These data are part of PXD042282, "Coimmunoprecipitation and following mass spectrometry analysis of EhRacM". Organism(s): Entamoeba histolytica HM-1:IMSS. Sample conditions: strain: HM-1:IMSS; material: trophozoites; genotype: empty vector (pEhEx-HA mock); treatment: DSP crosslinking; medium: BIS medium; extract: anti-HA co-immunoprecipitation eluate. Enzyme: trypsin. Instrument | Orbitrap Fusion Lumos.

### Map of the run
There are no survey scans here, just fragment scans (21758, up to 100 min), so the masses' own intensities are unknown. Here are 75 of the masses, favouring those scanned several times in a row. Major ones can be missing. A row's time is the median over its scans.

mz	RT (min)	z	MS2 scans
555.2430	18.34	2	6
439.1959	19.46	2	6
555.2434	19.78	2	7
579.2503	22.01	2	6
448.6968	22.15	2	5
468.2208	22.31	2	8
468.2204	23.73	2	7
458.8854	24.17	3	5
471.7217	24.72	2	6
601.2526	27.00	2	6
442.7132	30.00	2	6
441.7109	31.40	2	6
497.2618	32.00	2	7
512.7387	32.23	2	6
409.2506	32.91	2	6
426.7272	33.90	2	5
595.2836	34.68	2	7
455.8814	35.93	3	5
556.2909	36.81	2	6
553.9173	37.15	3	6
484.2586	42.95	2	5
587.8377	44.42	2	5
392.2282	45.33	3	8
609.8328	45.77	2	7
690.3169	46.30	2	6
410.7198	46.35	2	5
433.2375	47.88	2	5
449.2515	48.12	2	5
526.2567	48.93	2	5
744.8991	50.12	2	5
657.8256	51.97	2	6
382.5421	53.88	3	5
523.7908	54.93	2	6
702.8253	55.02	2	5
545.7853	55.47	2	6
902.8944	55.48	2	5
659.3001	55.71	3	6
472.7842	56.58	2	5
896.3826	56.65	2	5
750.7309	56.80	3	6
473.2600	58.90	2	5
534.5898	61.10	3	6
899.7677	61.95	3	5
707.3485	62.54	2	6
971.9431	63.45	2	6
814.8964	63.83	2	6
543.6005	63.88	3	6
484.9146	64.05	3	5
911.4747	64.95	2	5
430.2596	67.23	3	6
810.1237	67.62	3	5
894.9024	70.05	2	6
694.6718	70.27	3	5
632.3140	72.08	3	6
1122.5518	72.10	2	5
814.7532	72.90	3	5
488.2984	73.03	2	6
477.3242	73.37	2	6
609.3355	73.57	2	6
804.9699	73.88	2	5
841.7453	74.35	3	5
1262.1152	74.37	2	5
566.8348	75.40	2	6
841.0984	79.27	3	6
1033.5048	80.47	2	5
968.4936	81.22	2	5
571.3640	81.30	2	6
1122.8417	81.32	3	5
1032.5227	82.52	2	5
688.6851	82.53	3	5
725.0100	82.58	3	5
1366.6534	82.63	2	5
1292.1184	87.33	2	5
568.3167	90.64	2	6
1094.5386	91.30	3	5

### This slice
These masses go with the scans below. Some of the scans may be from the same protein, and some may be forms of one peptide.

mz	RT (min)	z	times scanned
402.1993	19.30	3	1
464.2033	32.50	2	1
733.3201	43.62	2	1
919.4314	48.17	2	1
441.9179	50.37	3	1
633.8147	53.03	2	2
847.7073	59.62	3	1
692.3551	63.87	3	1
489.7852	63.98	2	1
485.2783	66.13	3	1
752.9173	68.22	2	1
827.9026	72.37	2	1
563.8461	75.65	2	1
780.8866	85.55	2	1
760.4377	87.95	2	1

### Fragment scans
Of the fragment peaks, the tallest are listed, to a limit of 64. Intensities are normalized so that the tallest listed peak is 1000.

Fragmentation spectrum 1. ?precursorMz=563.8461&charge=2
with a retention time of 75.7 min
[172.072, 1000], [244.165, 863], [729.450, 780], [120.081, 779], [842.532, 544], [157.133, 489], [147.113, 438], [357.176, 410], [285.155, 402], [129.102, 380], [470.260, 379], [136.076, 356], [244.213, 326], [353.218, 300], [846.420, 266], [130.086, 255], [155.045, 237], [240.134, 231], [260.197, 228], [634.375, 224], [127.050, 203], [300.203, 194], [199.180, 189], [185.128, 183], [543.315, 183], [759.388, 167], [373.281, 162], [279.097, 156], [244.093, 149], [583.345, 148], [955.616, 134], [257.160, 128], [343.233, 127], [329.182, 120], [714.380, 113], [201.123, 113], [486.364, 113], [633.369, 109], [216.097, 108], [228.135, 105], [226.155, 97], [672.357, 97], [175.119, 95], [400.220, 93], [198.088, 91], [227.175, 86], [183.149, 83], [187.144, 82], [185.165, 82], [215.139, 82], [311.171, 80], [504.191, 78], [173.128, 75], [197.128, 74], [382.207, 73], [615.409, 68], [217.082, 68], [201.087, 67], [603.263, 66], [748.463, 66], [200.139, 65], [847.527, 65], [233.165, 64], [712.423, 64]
Proposed peptides:
* GNLINELLIK (confidence 99%)
From: Uncharacterized protein (EHI_156090, C4M8L1)
Peaks accounted for:
147.113  y1
260.197  y2
373.281  y3
486.364  y4
615.409  y5
729.450  y6
842.532  y7
955.616  y8
172.072  b2
285.155  b3
129.102  y1-H2O
130.086  y1-NH3
712.423  y6-NH3
155.045  b2-NH3
257.160  a3
357.176  internal INE
470.260  internal LINE
Another precursor seems to contribute: ALNTLFALSSEAEVPK, charge 3, m/z 563.97; its peaks: b2 185.128, y2 244.165, y3 343.233, b4 400.220, y5 543.315, y6 672.357, y7 759.388, y8 846.420

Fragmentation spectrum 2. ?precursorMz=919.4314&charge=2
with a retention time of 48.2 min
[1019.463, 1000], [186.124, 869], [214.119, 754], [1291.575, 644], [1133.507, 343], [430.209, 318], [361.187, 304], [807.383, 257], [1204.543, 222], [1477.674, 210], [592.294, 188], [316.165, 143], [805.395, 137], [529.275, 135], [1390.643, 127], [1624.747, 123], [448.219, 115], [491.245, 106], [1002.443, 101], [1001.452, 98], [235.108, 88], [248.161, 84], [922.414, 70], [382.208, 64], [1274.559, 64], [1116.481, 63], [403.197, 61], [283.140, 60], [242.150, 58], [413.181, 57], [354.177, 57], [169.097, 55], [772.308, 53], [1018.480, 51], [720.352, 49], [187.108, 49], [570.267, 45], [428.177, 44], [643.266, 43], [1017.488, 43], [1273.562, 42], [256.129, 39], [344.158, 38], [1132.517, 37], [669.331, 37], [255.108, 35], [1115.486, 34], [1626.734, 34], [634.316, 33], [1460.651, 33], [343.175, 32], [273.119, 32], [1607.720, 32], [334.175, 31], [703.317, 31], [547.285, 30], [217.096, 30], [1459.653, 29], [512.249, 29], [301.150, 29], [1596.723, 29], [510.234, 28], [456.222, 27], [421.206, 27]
Proposed peptides:
* NVFSVSANPDSQTNETK (confidence 99%)
From: AIG1 family protein, putative (EHI_180390, C4M288)
Peaks accounted for:
248.161  y2
491.245  y4
592.294  y5
720.352  y6
807.383  y7
922.414  y8
1019.463  y9
510.234  y9(2+)
1133.507  y10
1204.543  y11
1291.575  y12
1390.643  y13
1477.674  y14
1624.747  y15
214.119  b2
361.187  b3
448.219  b4
547.285  b5
634.316  b6
1001.452  y9-H2O
1002.443  y9-NH3
1115.486  y10-H2O
1116.481  y10-NH3
1273.562  y12-H2O
1274.559  y12-NH3
1459.653  y14-H2O
1460.651  y14-NH3
1607.720  y15-NH3
343.175  b3-H2O
344.158  b3-NH3
430.209  b4-H2O
529.275  b5-H2O
186.124  a2
169.097  internal SV-H2O
187.108  internal SV
217.096  internal FS-H2O
235.108  internal FS
255.108  internal SAN-H2O
273.119  internal SAN
283.140  internal ANP
316.165  internal VFS-H2O
334.175  internal VFS
421.206  internal FSVS
428.177  internal PDSQ
643.266  internal PDSQTN

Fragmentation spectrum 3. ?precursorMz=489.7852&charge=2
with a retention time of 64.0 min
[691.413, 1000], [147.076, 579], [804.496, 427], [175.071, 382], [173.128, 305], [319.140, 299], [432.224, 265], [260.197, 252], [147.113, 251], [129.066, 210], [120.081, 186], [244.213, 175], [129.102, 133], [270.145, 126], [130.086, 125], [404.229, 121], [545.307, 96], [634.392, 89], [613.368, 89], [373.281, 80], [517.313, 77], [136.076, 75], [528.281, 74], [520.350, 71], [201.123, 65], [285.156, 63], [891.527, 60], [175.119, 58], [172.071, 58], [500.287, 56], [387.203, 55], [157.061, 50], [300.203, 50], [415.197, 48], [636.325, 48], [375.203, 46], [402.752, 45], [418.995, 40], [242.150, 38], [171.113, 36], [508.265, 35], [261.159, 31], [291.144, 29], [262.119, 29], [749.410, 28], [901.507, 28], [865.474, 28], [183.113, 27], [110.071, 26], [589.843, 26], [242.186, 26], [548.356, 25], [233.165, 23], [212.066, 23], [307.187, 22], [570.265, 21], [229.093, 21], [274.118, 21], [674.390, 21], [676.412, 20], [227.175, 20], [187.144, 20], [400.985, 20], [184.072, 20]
Proposed peptides:
* SSLGNFILK (confidence 99%)
From: AIG1 family protein, putative (EHI_180390, C4M288)
Peaks accounted for:
147.113  y1
260.197  y2
373.281  y3
520.350  y4
634.392  y5
691.413  y6
804.496  y7
402.752  y7(2+)
891.527  y8
175.071  b2
129.102  y1-H2O
130.086  y1-NH3
242.186  y2-H2O
674.390  y6-NH3
157.061  b2-H2O
270.145  b3-H2O
147.076  a2
171.113  internal LG
172.071  internal GN
173.128  internal SL-CO
183.113  internal SL-H2O
201.123  internal SL
227.175  internal IL
233.165  internal FI-CO
261.159  internal FI
262.119  internal NF
285.156  internal LGN
319.140  internal GNF
375.203  internal NFI
432.224  internal LGNF
120.081  F immonium

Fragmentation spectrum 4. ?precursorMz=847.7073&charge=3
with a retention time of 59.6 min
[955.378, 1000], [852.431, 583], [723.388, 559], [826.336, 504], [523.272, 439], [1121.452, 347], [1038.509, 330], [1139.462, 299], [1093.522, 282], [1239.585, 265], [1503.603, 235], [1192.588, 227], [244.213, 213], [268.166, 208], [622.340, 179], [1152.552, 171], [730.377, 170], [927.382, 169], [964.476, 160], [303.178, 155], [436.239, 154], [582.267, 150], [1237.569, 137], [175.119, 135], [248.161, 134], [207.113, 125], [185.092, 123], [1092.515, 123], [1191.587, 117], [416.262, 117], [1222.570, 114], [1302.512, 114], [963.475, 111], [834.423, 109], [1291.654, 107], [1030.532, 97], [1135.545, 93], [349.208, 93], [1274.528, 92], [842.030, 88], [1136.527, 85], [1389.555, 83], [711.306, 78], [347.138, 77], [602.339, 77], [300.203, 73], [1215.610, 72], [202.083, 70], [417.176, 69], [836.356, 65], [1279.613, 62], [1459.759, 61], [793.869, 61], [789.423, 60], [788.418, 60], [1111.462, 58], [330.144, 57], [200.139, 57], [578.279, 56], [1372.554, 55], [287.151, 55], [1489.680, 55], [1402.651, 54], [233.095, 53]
Proposed peptides:
* FRYDEDEPSYSNWETVSSTTK (confidence 99%)
From: AIG1 family protein, putative (EHI_180390, C4M288)
Peaks accounted for:
248.161  y2
349.208  y3
436.239  y4
523.272  y5
622.340  y6
723.388  y7
852.431  y8
1038.509  y9
1152.552  y10
1239.585  y11
1402.651  y12
1489.680  y13
793.869  y14(2+)
582.267  b4
711.306  b5
826.336  b6
955.378  b7
1139.462  b9
1389.555  b11
1503.603  b12
834.423  y8-H2O
287.151  b2-NH3
1121.452  b9-H2O
927.382  a7
1111.462  a9
842.030  parent-NH3(3+)
185.092  internal PS
202.083  internal SN
417.176  internal WET
Another precursor seems to contribute: AAAGGSGQGTM(ox)WWIQR, charge 2, m/z 846.90; its peaks: y1 175.119, y2 303.178, y3 416.262, y4 602.339, y5 788.418, y8 1093.522

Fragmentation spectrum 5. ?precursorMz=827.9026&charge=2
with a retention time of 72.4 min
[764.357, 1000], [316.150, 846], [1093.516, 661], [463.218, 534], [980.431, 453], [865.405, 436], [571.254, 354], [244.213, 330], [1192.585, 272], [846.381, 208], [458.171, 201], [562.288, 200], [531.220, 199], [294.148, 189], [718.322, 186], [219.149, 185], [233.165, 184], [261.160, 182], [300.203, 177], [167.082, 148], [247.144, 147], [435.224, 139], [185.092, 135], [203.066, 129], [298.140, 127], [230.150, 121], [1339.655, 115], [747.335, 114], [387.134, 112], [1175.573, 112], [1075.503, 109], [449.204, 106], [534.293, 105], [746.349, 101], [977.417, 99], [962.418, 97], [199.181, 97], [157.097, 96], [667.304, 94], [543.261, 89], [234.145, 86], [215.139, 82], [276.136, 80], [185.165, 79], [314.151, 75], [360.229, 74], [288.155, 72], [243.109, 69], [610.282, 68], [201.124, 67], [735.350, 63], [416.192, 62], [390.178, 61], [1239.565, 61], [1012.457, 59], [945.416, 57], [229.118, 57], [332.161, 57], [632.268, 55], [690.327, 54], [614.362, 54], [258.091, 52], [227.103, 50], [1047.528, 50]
Proposed peptides:
* SDIFVIDTPGFNDSK (confidence 99%)
From: AIG1 family protein, putative (EHI_180390, C4M288)
Peaks accounted for:
234.145  y2
610.282  y5
667.304  y6
764.357  y7
865.405  y8
980.431  y9
1093.516  y10
1339.655  y12
203.066  b2
316.150  b3
463.218  b4
562.288  b5
1192.585  b11
746.349  y7-H2O
747.335  y7-NH3
962.418  y9-H2O
1075.503  y10-H2O
298.140  b3-H2O
288.155  a3
435.224  a4
534.293  a5
201.124  internal DI-CO
219.149  internal FV-CO
229.118  internal DI
233.165  internal IF-CO
247.144  internal FV
261.160  internal IF
360.229  internal IFV
416.192  internal PGFN
531.220  internal PGFND

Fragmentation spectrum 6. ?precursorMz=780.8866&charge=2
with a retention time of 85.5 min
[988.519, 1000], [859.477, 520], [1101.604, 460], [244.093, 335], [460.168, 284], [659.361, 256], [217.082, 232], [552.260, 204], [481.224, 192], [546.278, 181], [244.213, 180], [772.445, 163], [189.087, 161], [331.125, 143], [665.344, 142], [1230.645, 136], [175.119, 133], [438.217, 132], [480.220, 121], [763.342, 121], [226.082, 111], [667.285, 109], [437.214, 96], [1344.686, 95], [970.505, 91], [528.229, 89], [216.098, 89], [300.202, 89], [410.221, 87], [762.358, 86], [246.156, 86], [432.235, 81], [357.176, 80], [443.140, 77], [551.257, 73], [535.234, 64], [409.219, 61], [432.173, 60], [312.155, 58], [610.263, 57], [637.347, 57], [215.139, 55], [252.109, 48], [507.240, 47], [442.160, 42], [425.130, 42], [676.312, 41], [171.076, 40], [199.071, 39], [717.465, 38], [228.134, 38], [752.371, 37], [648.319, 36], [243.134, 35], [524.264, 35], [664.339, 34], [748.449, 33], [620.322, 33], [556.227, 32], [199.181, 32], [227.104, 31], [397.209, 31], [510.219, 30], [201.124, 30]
Proposed peptides:
* SENEIESLLNWAR (confidence 99%)
From: AIG1 family protein, putative (EHI_180390, C4M288)
Peaks accounted for:
175.119  y1
246.156  y2
432.235  y3
546.278  y4
659.361  y5
772.445  y6
859.477  y7
988.519  y8
1101.604  y9
1230.645  y10
1344.686  y11
217.082  b2
331.125  b3
460.168  b4
970.505  y8-H2O
664.339  y11-NH3(2+)
199.071  b2-H2O
442.160  b4-H2O
443.140  b4-NH3
556.227  b5-NH3
189.087  a2
432.173  a4
201.124  internal SL
215.139  internal EI-CO
216.098  internal EN-CO
226.082  internal EN-H2O
228.134  internal LN
243.134  internal EI
244.093  internal EN
357.176  internal NEI

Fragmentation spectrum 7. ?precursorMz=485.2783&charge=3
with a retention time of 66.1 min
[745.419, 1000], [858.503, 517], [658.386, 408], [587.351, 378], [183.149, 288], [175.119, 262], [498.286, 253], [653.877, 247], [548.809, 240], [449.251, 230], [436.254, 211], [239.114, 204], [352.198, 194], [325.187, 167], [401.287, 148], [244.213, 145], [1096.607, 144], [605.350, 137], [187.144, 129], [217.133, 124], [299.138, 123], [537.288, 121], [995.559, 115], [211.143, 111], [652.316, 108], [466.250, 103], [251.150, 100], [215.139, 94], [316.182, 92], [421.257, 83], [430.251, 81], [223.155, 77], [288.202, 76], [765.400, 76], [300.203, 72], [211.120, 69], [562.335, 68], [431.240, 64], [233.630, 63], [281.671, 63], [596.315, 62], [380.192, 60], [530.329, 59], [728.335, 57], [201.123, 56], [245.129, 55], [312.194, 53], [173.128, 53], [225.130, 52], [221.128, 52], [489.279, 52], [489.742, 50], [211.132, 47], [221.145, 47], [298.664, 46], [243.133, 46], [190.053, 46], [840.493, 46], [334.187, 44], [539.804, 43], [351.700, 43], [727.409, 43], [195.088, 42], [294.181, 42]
Proposed peptides:
* FPITHLSAGELLR (confidence 99%)
From: UMP-CMP kinase, putative (EHI_044740, C4LT93)
Peaks accounted for:
175.119  y1
288.202  y2
401.287  y3
530.329  y4
587.351  y5
294.181  y5(2+)
658.386  y6
745.419  y7
858.503  y8
995.559  y9
498.286  y9(2+)
1096.607  y10
548.809  y10(2+)
605.350  y11(2+)
653.877  y12(2+)
436.254  y12(3+)
245.129  b2
596.315  b5
298.664  b5(2+)
727.409  y7-H2O
840.493  y8-H2O
489.279  y9-H2O(2+)
539.804  y10-H2O(2+)
217.133  a2
173.128  internal LS-CO
183.149  internal PI-CO
187.144  internal IT-CO
201.123  internal LS
211.120  internal TH-CO
211.143  internal PI
215.139  internal IT
223.155  internal HL-CO
239.114  internal TH
243.133  internal EL
251.150  internal HL
312.194  internal PIT
334.187  internal ITH-H2O
352.198  internal ITH
449.251  internal PITH
562.335  internal PITHL

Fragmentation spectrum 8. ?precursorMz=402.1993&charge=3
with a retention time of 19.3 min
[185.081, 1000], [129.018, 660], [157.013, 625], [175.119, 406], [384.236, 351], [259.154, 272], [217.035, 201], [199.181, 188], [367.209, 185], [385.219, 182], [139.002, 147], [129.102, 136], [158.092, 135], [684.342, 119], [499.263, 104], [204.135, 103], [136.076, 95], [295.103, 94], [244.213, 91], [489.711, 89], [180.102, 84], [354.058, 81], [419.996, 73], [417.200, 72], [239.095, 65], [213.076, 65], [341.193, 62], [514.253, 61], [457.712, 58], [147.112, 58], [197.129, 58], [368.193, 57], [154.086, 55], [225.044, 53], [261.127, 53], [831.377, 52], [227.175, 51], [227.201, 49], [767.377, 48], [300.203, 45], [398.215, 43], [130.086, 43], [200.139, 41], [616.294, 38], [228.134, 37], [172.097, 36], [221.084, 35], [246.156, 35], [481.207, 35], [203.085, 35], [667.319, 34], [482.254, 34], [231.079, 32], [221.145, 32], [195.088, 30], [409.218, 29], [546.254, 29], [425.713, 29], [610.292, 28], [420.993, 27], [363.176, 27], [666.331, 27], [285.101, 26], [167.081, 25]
Proposed peptides:
* LLM(ox)M(ox)GQTGHGK (confidence 90%)
From: AIG1 family protein, putative (EHI_180390, C4M288)
Peaks accounted for:
147.112  y1
204.135  y2
341.193  y3
398.215  y4
499.263  y5
684.342  y7
831.377  y8
489.711  y9(2+)
546.254  y10(2+)
227.175  b2
129.102  y1-H2O
130.086  y1-NH3
610.292  y6-NH3
666.331  y7-H2O
667.319  y7-NH3
767.377  y8-CH4SO
457.712  y9-CH4SO(2+)
514.253  y10-CH4SO(2+)
199.181  a2

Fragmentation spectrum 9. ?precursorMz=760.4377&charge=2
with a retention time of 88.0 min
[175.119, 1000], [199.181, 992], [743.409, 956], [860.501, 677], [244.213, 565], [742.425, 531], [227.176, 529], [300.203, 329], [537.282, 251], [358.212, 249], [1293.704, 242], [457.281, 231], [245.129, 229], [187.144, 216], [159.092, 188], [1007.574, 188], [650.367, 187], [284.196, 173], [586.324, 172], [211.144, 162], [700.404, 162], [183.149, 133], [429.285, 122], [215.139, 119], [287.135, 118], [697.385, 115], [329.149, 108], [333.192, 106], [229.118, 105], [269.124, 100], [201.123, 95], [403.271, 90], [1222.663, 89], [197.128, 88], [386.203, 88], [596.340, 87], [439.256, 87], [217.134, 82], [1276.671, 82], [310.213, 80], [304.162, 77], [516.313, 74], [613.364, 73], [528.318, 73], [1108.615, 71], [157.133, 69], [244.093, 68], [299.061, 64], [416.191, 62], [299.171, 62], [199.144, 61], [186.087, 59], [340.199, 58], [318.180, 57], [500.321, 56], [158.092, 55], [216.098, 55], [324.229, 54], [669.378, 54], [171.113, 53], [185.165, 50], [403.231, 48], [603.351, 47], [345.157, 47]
Proposed peptides:
* IIANTFPIIGFWK (confidence 99%)
From: AIG1 family protein, putative (EHI_180390, C4M288)
Peaks accounted for:
333.192  y2
537.282  y4
650.367  y5
860.501  y7
1007.574  y8
1108.615  y9
1222.663  y10
1293.704  y11
227.176  b2
1276.671  y11-NH3
199.181  a2
269.124  internal ANT-H2O
284.196  internal IIG
287.135  internal ANT
299.171  internal IAN
318.180  internal IGF
324.229  internal PII
358.212  internal FPI
528.318  internal PIIGF
159.092  W immonium

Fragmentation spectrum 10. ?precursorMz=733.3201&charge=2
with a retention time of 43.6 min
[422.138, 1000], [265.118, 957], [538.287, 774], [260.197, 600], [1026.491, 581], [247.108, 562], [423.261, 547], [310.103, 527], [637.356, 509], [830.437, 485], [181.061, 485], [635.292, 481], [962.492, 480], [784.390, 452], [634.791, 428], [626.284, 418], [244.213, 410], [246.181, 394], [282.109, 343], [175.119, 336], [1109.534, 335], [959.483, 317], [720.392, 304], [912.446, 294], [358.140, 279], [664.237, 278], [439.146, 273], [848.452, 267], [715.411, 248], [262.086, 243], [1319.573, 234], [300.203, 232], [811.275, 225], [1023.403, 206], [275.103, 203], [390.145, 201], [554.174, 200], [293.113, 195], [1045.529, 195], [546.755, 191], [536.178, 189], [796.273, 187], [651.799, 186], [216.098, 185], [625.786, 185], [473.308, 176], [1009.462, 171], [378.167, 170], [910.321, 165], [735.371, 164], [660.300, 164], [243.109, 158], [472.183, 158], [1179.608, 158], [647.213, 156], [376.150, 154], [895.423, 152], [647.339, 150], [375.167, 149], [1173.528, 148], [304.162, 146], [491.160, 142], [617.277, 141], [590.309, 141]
Proposed peptides:
* EYM(ox)NQM(ox)VDYIK (confidence 99%)
From: AIG1 family protein, putative (EHI_180390, C4M288)
Peaks accounted for:
260.197  y2
423.261  y3
538.287  y4
637.356  y5
784.390  y6
912.446  y7
1026.491  y8
1173.528  y9
293.113  b2
720.392  y6-CH4SO
848.452  y7-CH4SO
895.423  y7-NH3
962.492  y8-CH4SO
1009.462  y8-NH3
1109.534  y9-CH4SO
1319.573  y10-NH3
275.103  b2-H2O
376.150  b3-CH4SO
422.138  b3-H2O
536.178  b4-H2O
664.237  b5-H2O
811.275  b6-H2O
265.118  a2
375.167  internal QM(ox)V
378.167  internal VDY
390.145  internal M(ox)NQ

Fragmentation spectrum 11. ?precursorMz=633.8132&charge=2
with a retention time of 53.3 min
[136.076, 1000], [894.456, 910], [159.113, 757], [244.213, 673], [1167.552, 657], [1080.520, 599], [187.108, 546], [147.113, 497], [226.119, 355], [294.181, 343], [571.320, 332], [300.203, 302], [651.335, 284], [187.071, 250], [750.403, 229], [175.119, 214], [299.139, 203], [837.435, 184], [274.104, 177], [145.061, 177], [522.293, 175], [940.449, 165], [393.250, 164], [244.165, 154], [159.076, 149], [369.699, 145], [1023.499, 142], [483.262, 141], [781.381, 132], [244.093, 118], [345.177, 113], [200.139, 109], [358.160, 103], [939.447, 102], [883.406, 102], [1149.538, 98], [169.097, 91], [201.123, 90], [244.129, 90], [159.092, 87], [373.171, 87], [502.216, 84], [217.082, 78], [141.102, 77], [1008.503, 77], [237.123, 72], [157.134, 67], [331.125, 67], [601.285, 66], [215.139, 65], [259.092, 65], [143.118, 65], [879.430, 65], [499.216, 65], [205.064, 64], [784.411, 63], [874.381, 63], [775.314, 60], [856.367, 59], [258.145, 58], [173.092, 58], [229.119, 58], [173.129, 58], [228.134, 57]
Proposed peptides:
* VSGEGSVEEVFK (confidence 99%)
From: UMP-CMP kinase, putative (EHI_044740, C4LT93)
Peaks accounted for:
147.113  y1
294.181  y2
393.250  y3
522.293  y4
651.335  y5
750.403  y6
837.435  y7
894.456  y8
1023.499  y9
1080.520  y10
1167.552  y11
187.108  b2
244.129  b3
373.171  b4
874.381  b9
1149.538  y11-H2O
169.097  b2-H2O
226.119  b3-H2O
499.216  b6-H2O
856.367  b9-H2O
159.113  a2
345.177  a4
145.061  internal SG
159.076  internal GE-CO
187.071  internal GE
201.123  internal VE-CO
229.119  internal VE
244.093  internal GEG
259.092  internal EE
274.104  internal SGE
331.125  internal SGEG
358.160  internal VEE

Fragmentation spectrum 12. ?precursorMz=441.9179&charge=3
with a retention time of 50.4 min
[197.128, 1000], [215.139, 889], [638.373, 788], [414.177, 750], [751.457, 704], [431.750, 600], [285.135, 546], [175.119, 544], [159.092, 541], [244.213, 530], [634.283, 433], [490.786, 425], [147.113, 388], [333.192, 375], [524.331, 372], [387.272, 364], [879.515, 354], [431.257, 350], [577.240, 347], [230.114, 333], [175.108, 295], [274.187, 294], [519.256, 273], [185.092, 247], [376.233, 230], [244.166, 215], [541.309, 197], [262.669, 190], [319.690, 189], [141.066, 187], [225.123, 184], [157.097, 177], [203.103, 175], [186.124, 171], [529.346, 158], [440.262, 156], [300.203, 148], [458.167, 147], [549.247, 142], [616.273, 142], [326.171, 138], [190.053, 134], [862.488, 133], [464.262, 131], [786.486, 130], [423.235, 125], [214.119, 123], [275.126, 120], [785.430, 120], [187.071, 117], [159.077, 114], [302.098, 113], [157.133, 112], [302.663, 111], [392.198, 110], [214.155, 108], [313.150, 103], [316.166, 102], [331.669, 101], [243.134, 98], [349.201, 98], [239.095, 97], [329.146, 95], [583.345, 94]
Proposed peptides:
* ELTTQINHLVR (confidence 99%)
From: AIG1 family protein, putative (EHI_180390, C4M288)
Peaks accounted for:
175.119  y1
274.187  y2
387.272  y3
524.331  y4
262.669  y4(2+)
638.373  y5
319.690  y5(2+)
751.457  y6
376.233  y6(2+)
879.515  y7
440.262  y7(2+)
490.786  y8(2+)
541.309  y9(2+)
243.134  b2
862.488  y7-NH3
431.750  y7-NH3(2+)
225.123  b2-H2O
326.171  b3-H2O
215.139  a2
464.262  internal NHLV
Another precursor seems to contribute: FHEYIDGEWK, charge 3, m/z 441.87; its peaks: y1 147.113, b2 285.135, y2 333.192, b3 414.177, y4 519.256, b4 577.240, y5 634.283

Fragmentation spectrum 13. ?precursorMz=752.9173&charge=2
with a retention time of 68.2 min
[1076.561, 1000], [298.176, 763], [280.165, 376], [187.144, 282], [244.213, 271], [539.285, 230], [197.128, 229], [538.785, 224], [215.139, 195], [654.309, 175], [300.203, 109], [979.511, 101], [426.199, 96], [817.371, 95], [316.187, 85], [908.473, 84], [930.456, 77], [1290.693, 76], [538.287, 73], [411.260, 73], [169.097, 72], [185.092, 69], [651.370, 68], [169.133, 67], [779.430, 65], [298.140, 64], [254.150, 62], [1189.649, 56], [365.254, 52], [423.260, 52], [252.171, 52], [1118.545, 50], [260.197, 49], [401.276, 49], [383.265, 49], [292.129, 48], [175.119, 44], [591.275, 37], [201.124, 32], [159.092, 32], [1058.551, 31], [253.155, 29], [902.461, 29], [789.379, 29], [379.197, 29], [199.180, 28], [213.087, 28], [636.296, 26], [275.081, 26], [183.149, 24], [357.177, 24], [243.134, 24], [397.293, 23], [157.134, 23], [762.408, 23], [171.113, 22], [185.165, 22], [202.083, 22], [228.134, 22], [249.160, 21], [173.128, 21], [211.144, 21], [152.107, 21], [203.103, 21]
Proposed peptides:
* LTTLPAEQLDYLK (confidence 99%)
From: Metal dependent hydrolase, putative (EHI_054690, C4M2I8)
Peaks accounted for:
260.197  y2
423.260  y3
538.287  y4
651.370  y5
779.430  y6
908.473  y7
979.511  y8
1076.561  y9
538.785  y9(2+)
1189.649  y10
1290.693  y11
215.139  b2
316.187  b3
762.408  y6-NH3
1058.551  y9-H2O
197.128  b2-H2O
298.176  b3-H2O
411.260  b4-H2O
187.144  a2
169.097  internal PA
183.149  internal LP-CO
185.092  internal TT-H2O
203.103  internal TT
211.144  internal LP
298.140  internal PAE
357.177  internal QLD
426.199  internal PAEQ
539.285  internal PAEQL
654.309  internal PAEQLD

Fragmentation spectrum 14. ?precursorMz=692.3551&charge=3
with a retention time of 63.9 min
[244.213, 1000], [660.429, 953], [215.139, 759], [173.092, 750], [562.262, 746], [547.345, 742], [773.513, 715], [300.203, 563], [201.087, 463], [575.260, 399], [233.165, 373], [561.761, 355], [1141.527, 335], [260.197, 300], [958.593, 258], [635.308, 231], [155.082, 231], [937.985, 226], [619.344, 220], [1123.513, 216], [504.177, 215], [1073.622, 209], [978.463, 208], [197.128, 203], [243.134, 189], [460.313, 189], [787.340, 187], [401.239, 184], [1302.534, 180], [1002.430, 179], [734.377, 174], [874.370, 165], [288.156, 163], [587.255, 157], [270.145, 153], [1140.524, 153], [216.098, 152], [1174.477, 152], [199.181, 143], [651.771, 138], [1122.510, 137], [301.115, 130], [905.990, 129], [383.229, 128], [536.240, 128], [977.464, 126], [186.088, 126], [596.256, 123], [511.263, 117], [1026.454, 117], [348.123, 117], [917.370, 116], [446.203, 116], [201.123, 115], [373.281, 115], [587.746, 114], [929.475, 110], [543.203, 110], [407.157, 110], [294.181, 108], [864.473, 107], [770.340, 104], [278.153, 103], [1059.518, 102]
Proposed peptides:
* AEM(ox)ARPDSQDGQLISSLIK (confidence 99%)
From: UMP-CMP kinase, putative (EHI_044740, C4LT93)
Peaks accounted for:
260.197  y2
373.281  y3
460.313  y4
547.345  y5
660.429  y6
773.513  y7
958.593  y9
1073.622  y10
864.473  y16(2+)
937.985  y17(2+)
201.087  b2
348.123  b3
575.260  b5
787.340  b7
874.370  b8
1002.430  b9
1174.477  b11
587.746  b11(2+)
1302.534  b12
651.771  b12(2+)
905.990  y17-CH4SO(2+)
929.475  y17-NH3(2+)
511.263  b5-CH4SO
173.092  a2
186.088  internal GQ
201.123  internal IS
216.098  internal SQ
270.145  internal ISS-H2O
288.156  internal ISS
301.115  internal QDG
401.239  internal LISS
543.203  internal PDSQD
Another precursor seems to contribute: EIYDQVVEEMK, charge 2, m/z 691.83; its peaks: b2 243.134, y2 278.153, y4 536.240, y5 635.308, y6 734.377, y8 977.464, y9 1140.524

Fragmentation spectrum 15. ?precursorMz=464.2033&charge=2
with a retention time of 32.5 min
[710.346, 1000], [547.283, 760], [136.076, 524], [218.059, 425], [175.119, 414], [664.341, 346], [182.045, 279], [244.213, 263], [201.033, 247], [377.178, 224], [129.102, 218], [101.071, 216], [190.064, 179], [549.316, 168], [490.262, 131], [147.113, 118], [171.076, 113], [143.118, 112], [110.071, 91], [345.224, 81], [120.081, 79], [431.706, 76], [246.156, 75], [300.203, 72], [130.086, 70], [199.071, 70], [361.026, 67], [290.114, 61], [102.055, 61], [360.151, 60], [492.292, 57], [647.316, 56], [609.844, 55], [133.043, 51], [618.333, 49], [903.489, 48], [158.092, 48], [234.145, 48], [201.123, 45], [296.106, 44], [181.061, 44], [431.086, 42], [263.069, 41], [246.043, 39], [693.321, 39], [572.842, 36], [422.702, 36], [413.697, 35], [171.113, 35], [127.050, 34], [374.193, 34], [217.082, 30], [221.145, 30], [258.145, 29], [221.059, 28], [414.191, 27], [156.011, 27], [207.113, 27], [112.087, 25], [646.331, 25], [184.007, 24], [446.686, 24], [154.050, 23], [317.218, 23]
Proposed peptides:
* GC(cam)YGISDR (confidence 99%)
From: AIG1 family protein, putative (EHI_180390, C4M288)
Peaks accounted for:
175.119  y1
377.178  y3
490.262  y4
547.283  y5
710.346  y6
218.059  b2
158.092  y1-NH3
360.151  y3-NH3
693.321  y6-NH3
190.064  a2
143.118  internal GI-CO
171.113  internal GI
201.123  internal IS
258.145  internal GIS
112.087  R-NH3 immonium
133.043  C(cam) immonium
136.076  Y immonium

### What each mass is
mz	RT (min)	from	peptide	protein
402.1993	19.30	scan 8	LLM(ox)M(ox)GQTGHGK	AIG1 family protein, putative (C4M288)
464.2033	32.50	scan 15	GC(cam)YGISDR	AIG1 family protein, putative (C4M288)
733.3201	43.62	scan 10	EYM(ox)NQM(ox)VDYIK	AIG1 family protein, putative (C4M288)
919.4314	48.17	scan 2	NVFSVSANPDSQTNETK	AIG1 family protein, putative (C4M288)
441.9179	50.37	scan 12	ELTTQINHLVR	AIG1 family protein, putative (C4M288)
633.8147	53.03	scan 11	VSGEGSVEEVFK	UMP-CMP kinase, putative (C4LT93)
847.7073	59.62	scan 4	FRYDEDEPSYSNWETVSSTTK	AIG1 family protein, putative (C4M288)
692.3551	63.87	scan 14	AEM(ox)ARPDSQDGQLISSLIK	UMP-CMP kinase, putative (C4LT93)
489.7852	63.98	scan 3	SSLGNFILK	AIG1 family protein, putative (C4M288)
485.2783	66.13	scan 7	FPITHLSAGELLR	UMP-CMP kinase, putative (C4LT93)
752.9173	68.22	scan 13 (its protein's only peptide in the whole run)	LTTLPAEQLDYLK	Metal dependent hydrolase, putative (C4M2I8) (rests on one peptide)
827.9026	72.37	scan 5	SDIFVIDTPGFNDSK	AIG1 family protein, putative (C4M288)
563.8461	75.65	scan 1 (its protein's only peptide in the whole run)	GNLINELLIK	Uncharacterized protein (C4M8L1) (rests on one peptide)
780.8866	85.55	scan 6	SENEIESLLNWAR	AIG1 family protein, putative (C4M288)
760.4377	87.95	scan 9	IIANTFPIIGFWK	AIG1 family protein, putative (C4M288)

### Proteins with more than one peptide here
- Scans 2, 3, 4, 5, 6, 8, 9, 10, 12 and 15: 10 peptides of AIG1 family protein, putative (EHI_180390, C4M288). These scans cover residues 6-25, 27-66, 73-83, 113-125, 191-203, 240-250 and 254-274 of its 335 residues.
- Scans 7, 11 and 14: 3 peptides of UMP-CMP kinase, putative (EHI_044740, C4LT93). These scans cover residues 29-60 and 173-184 of its 201 residues.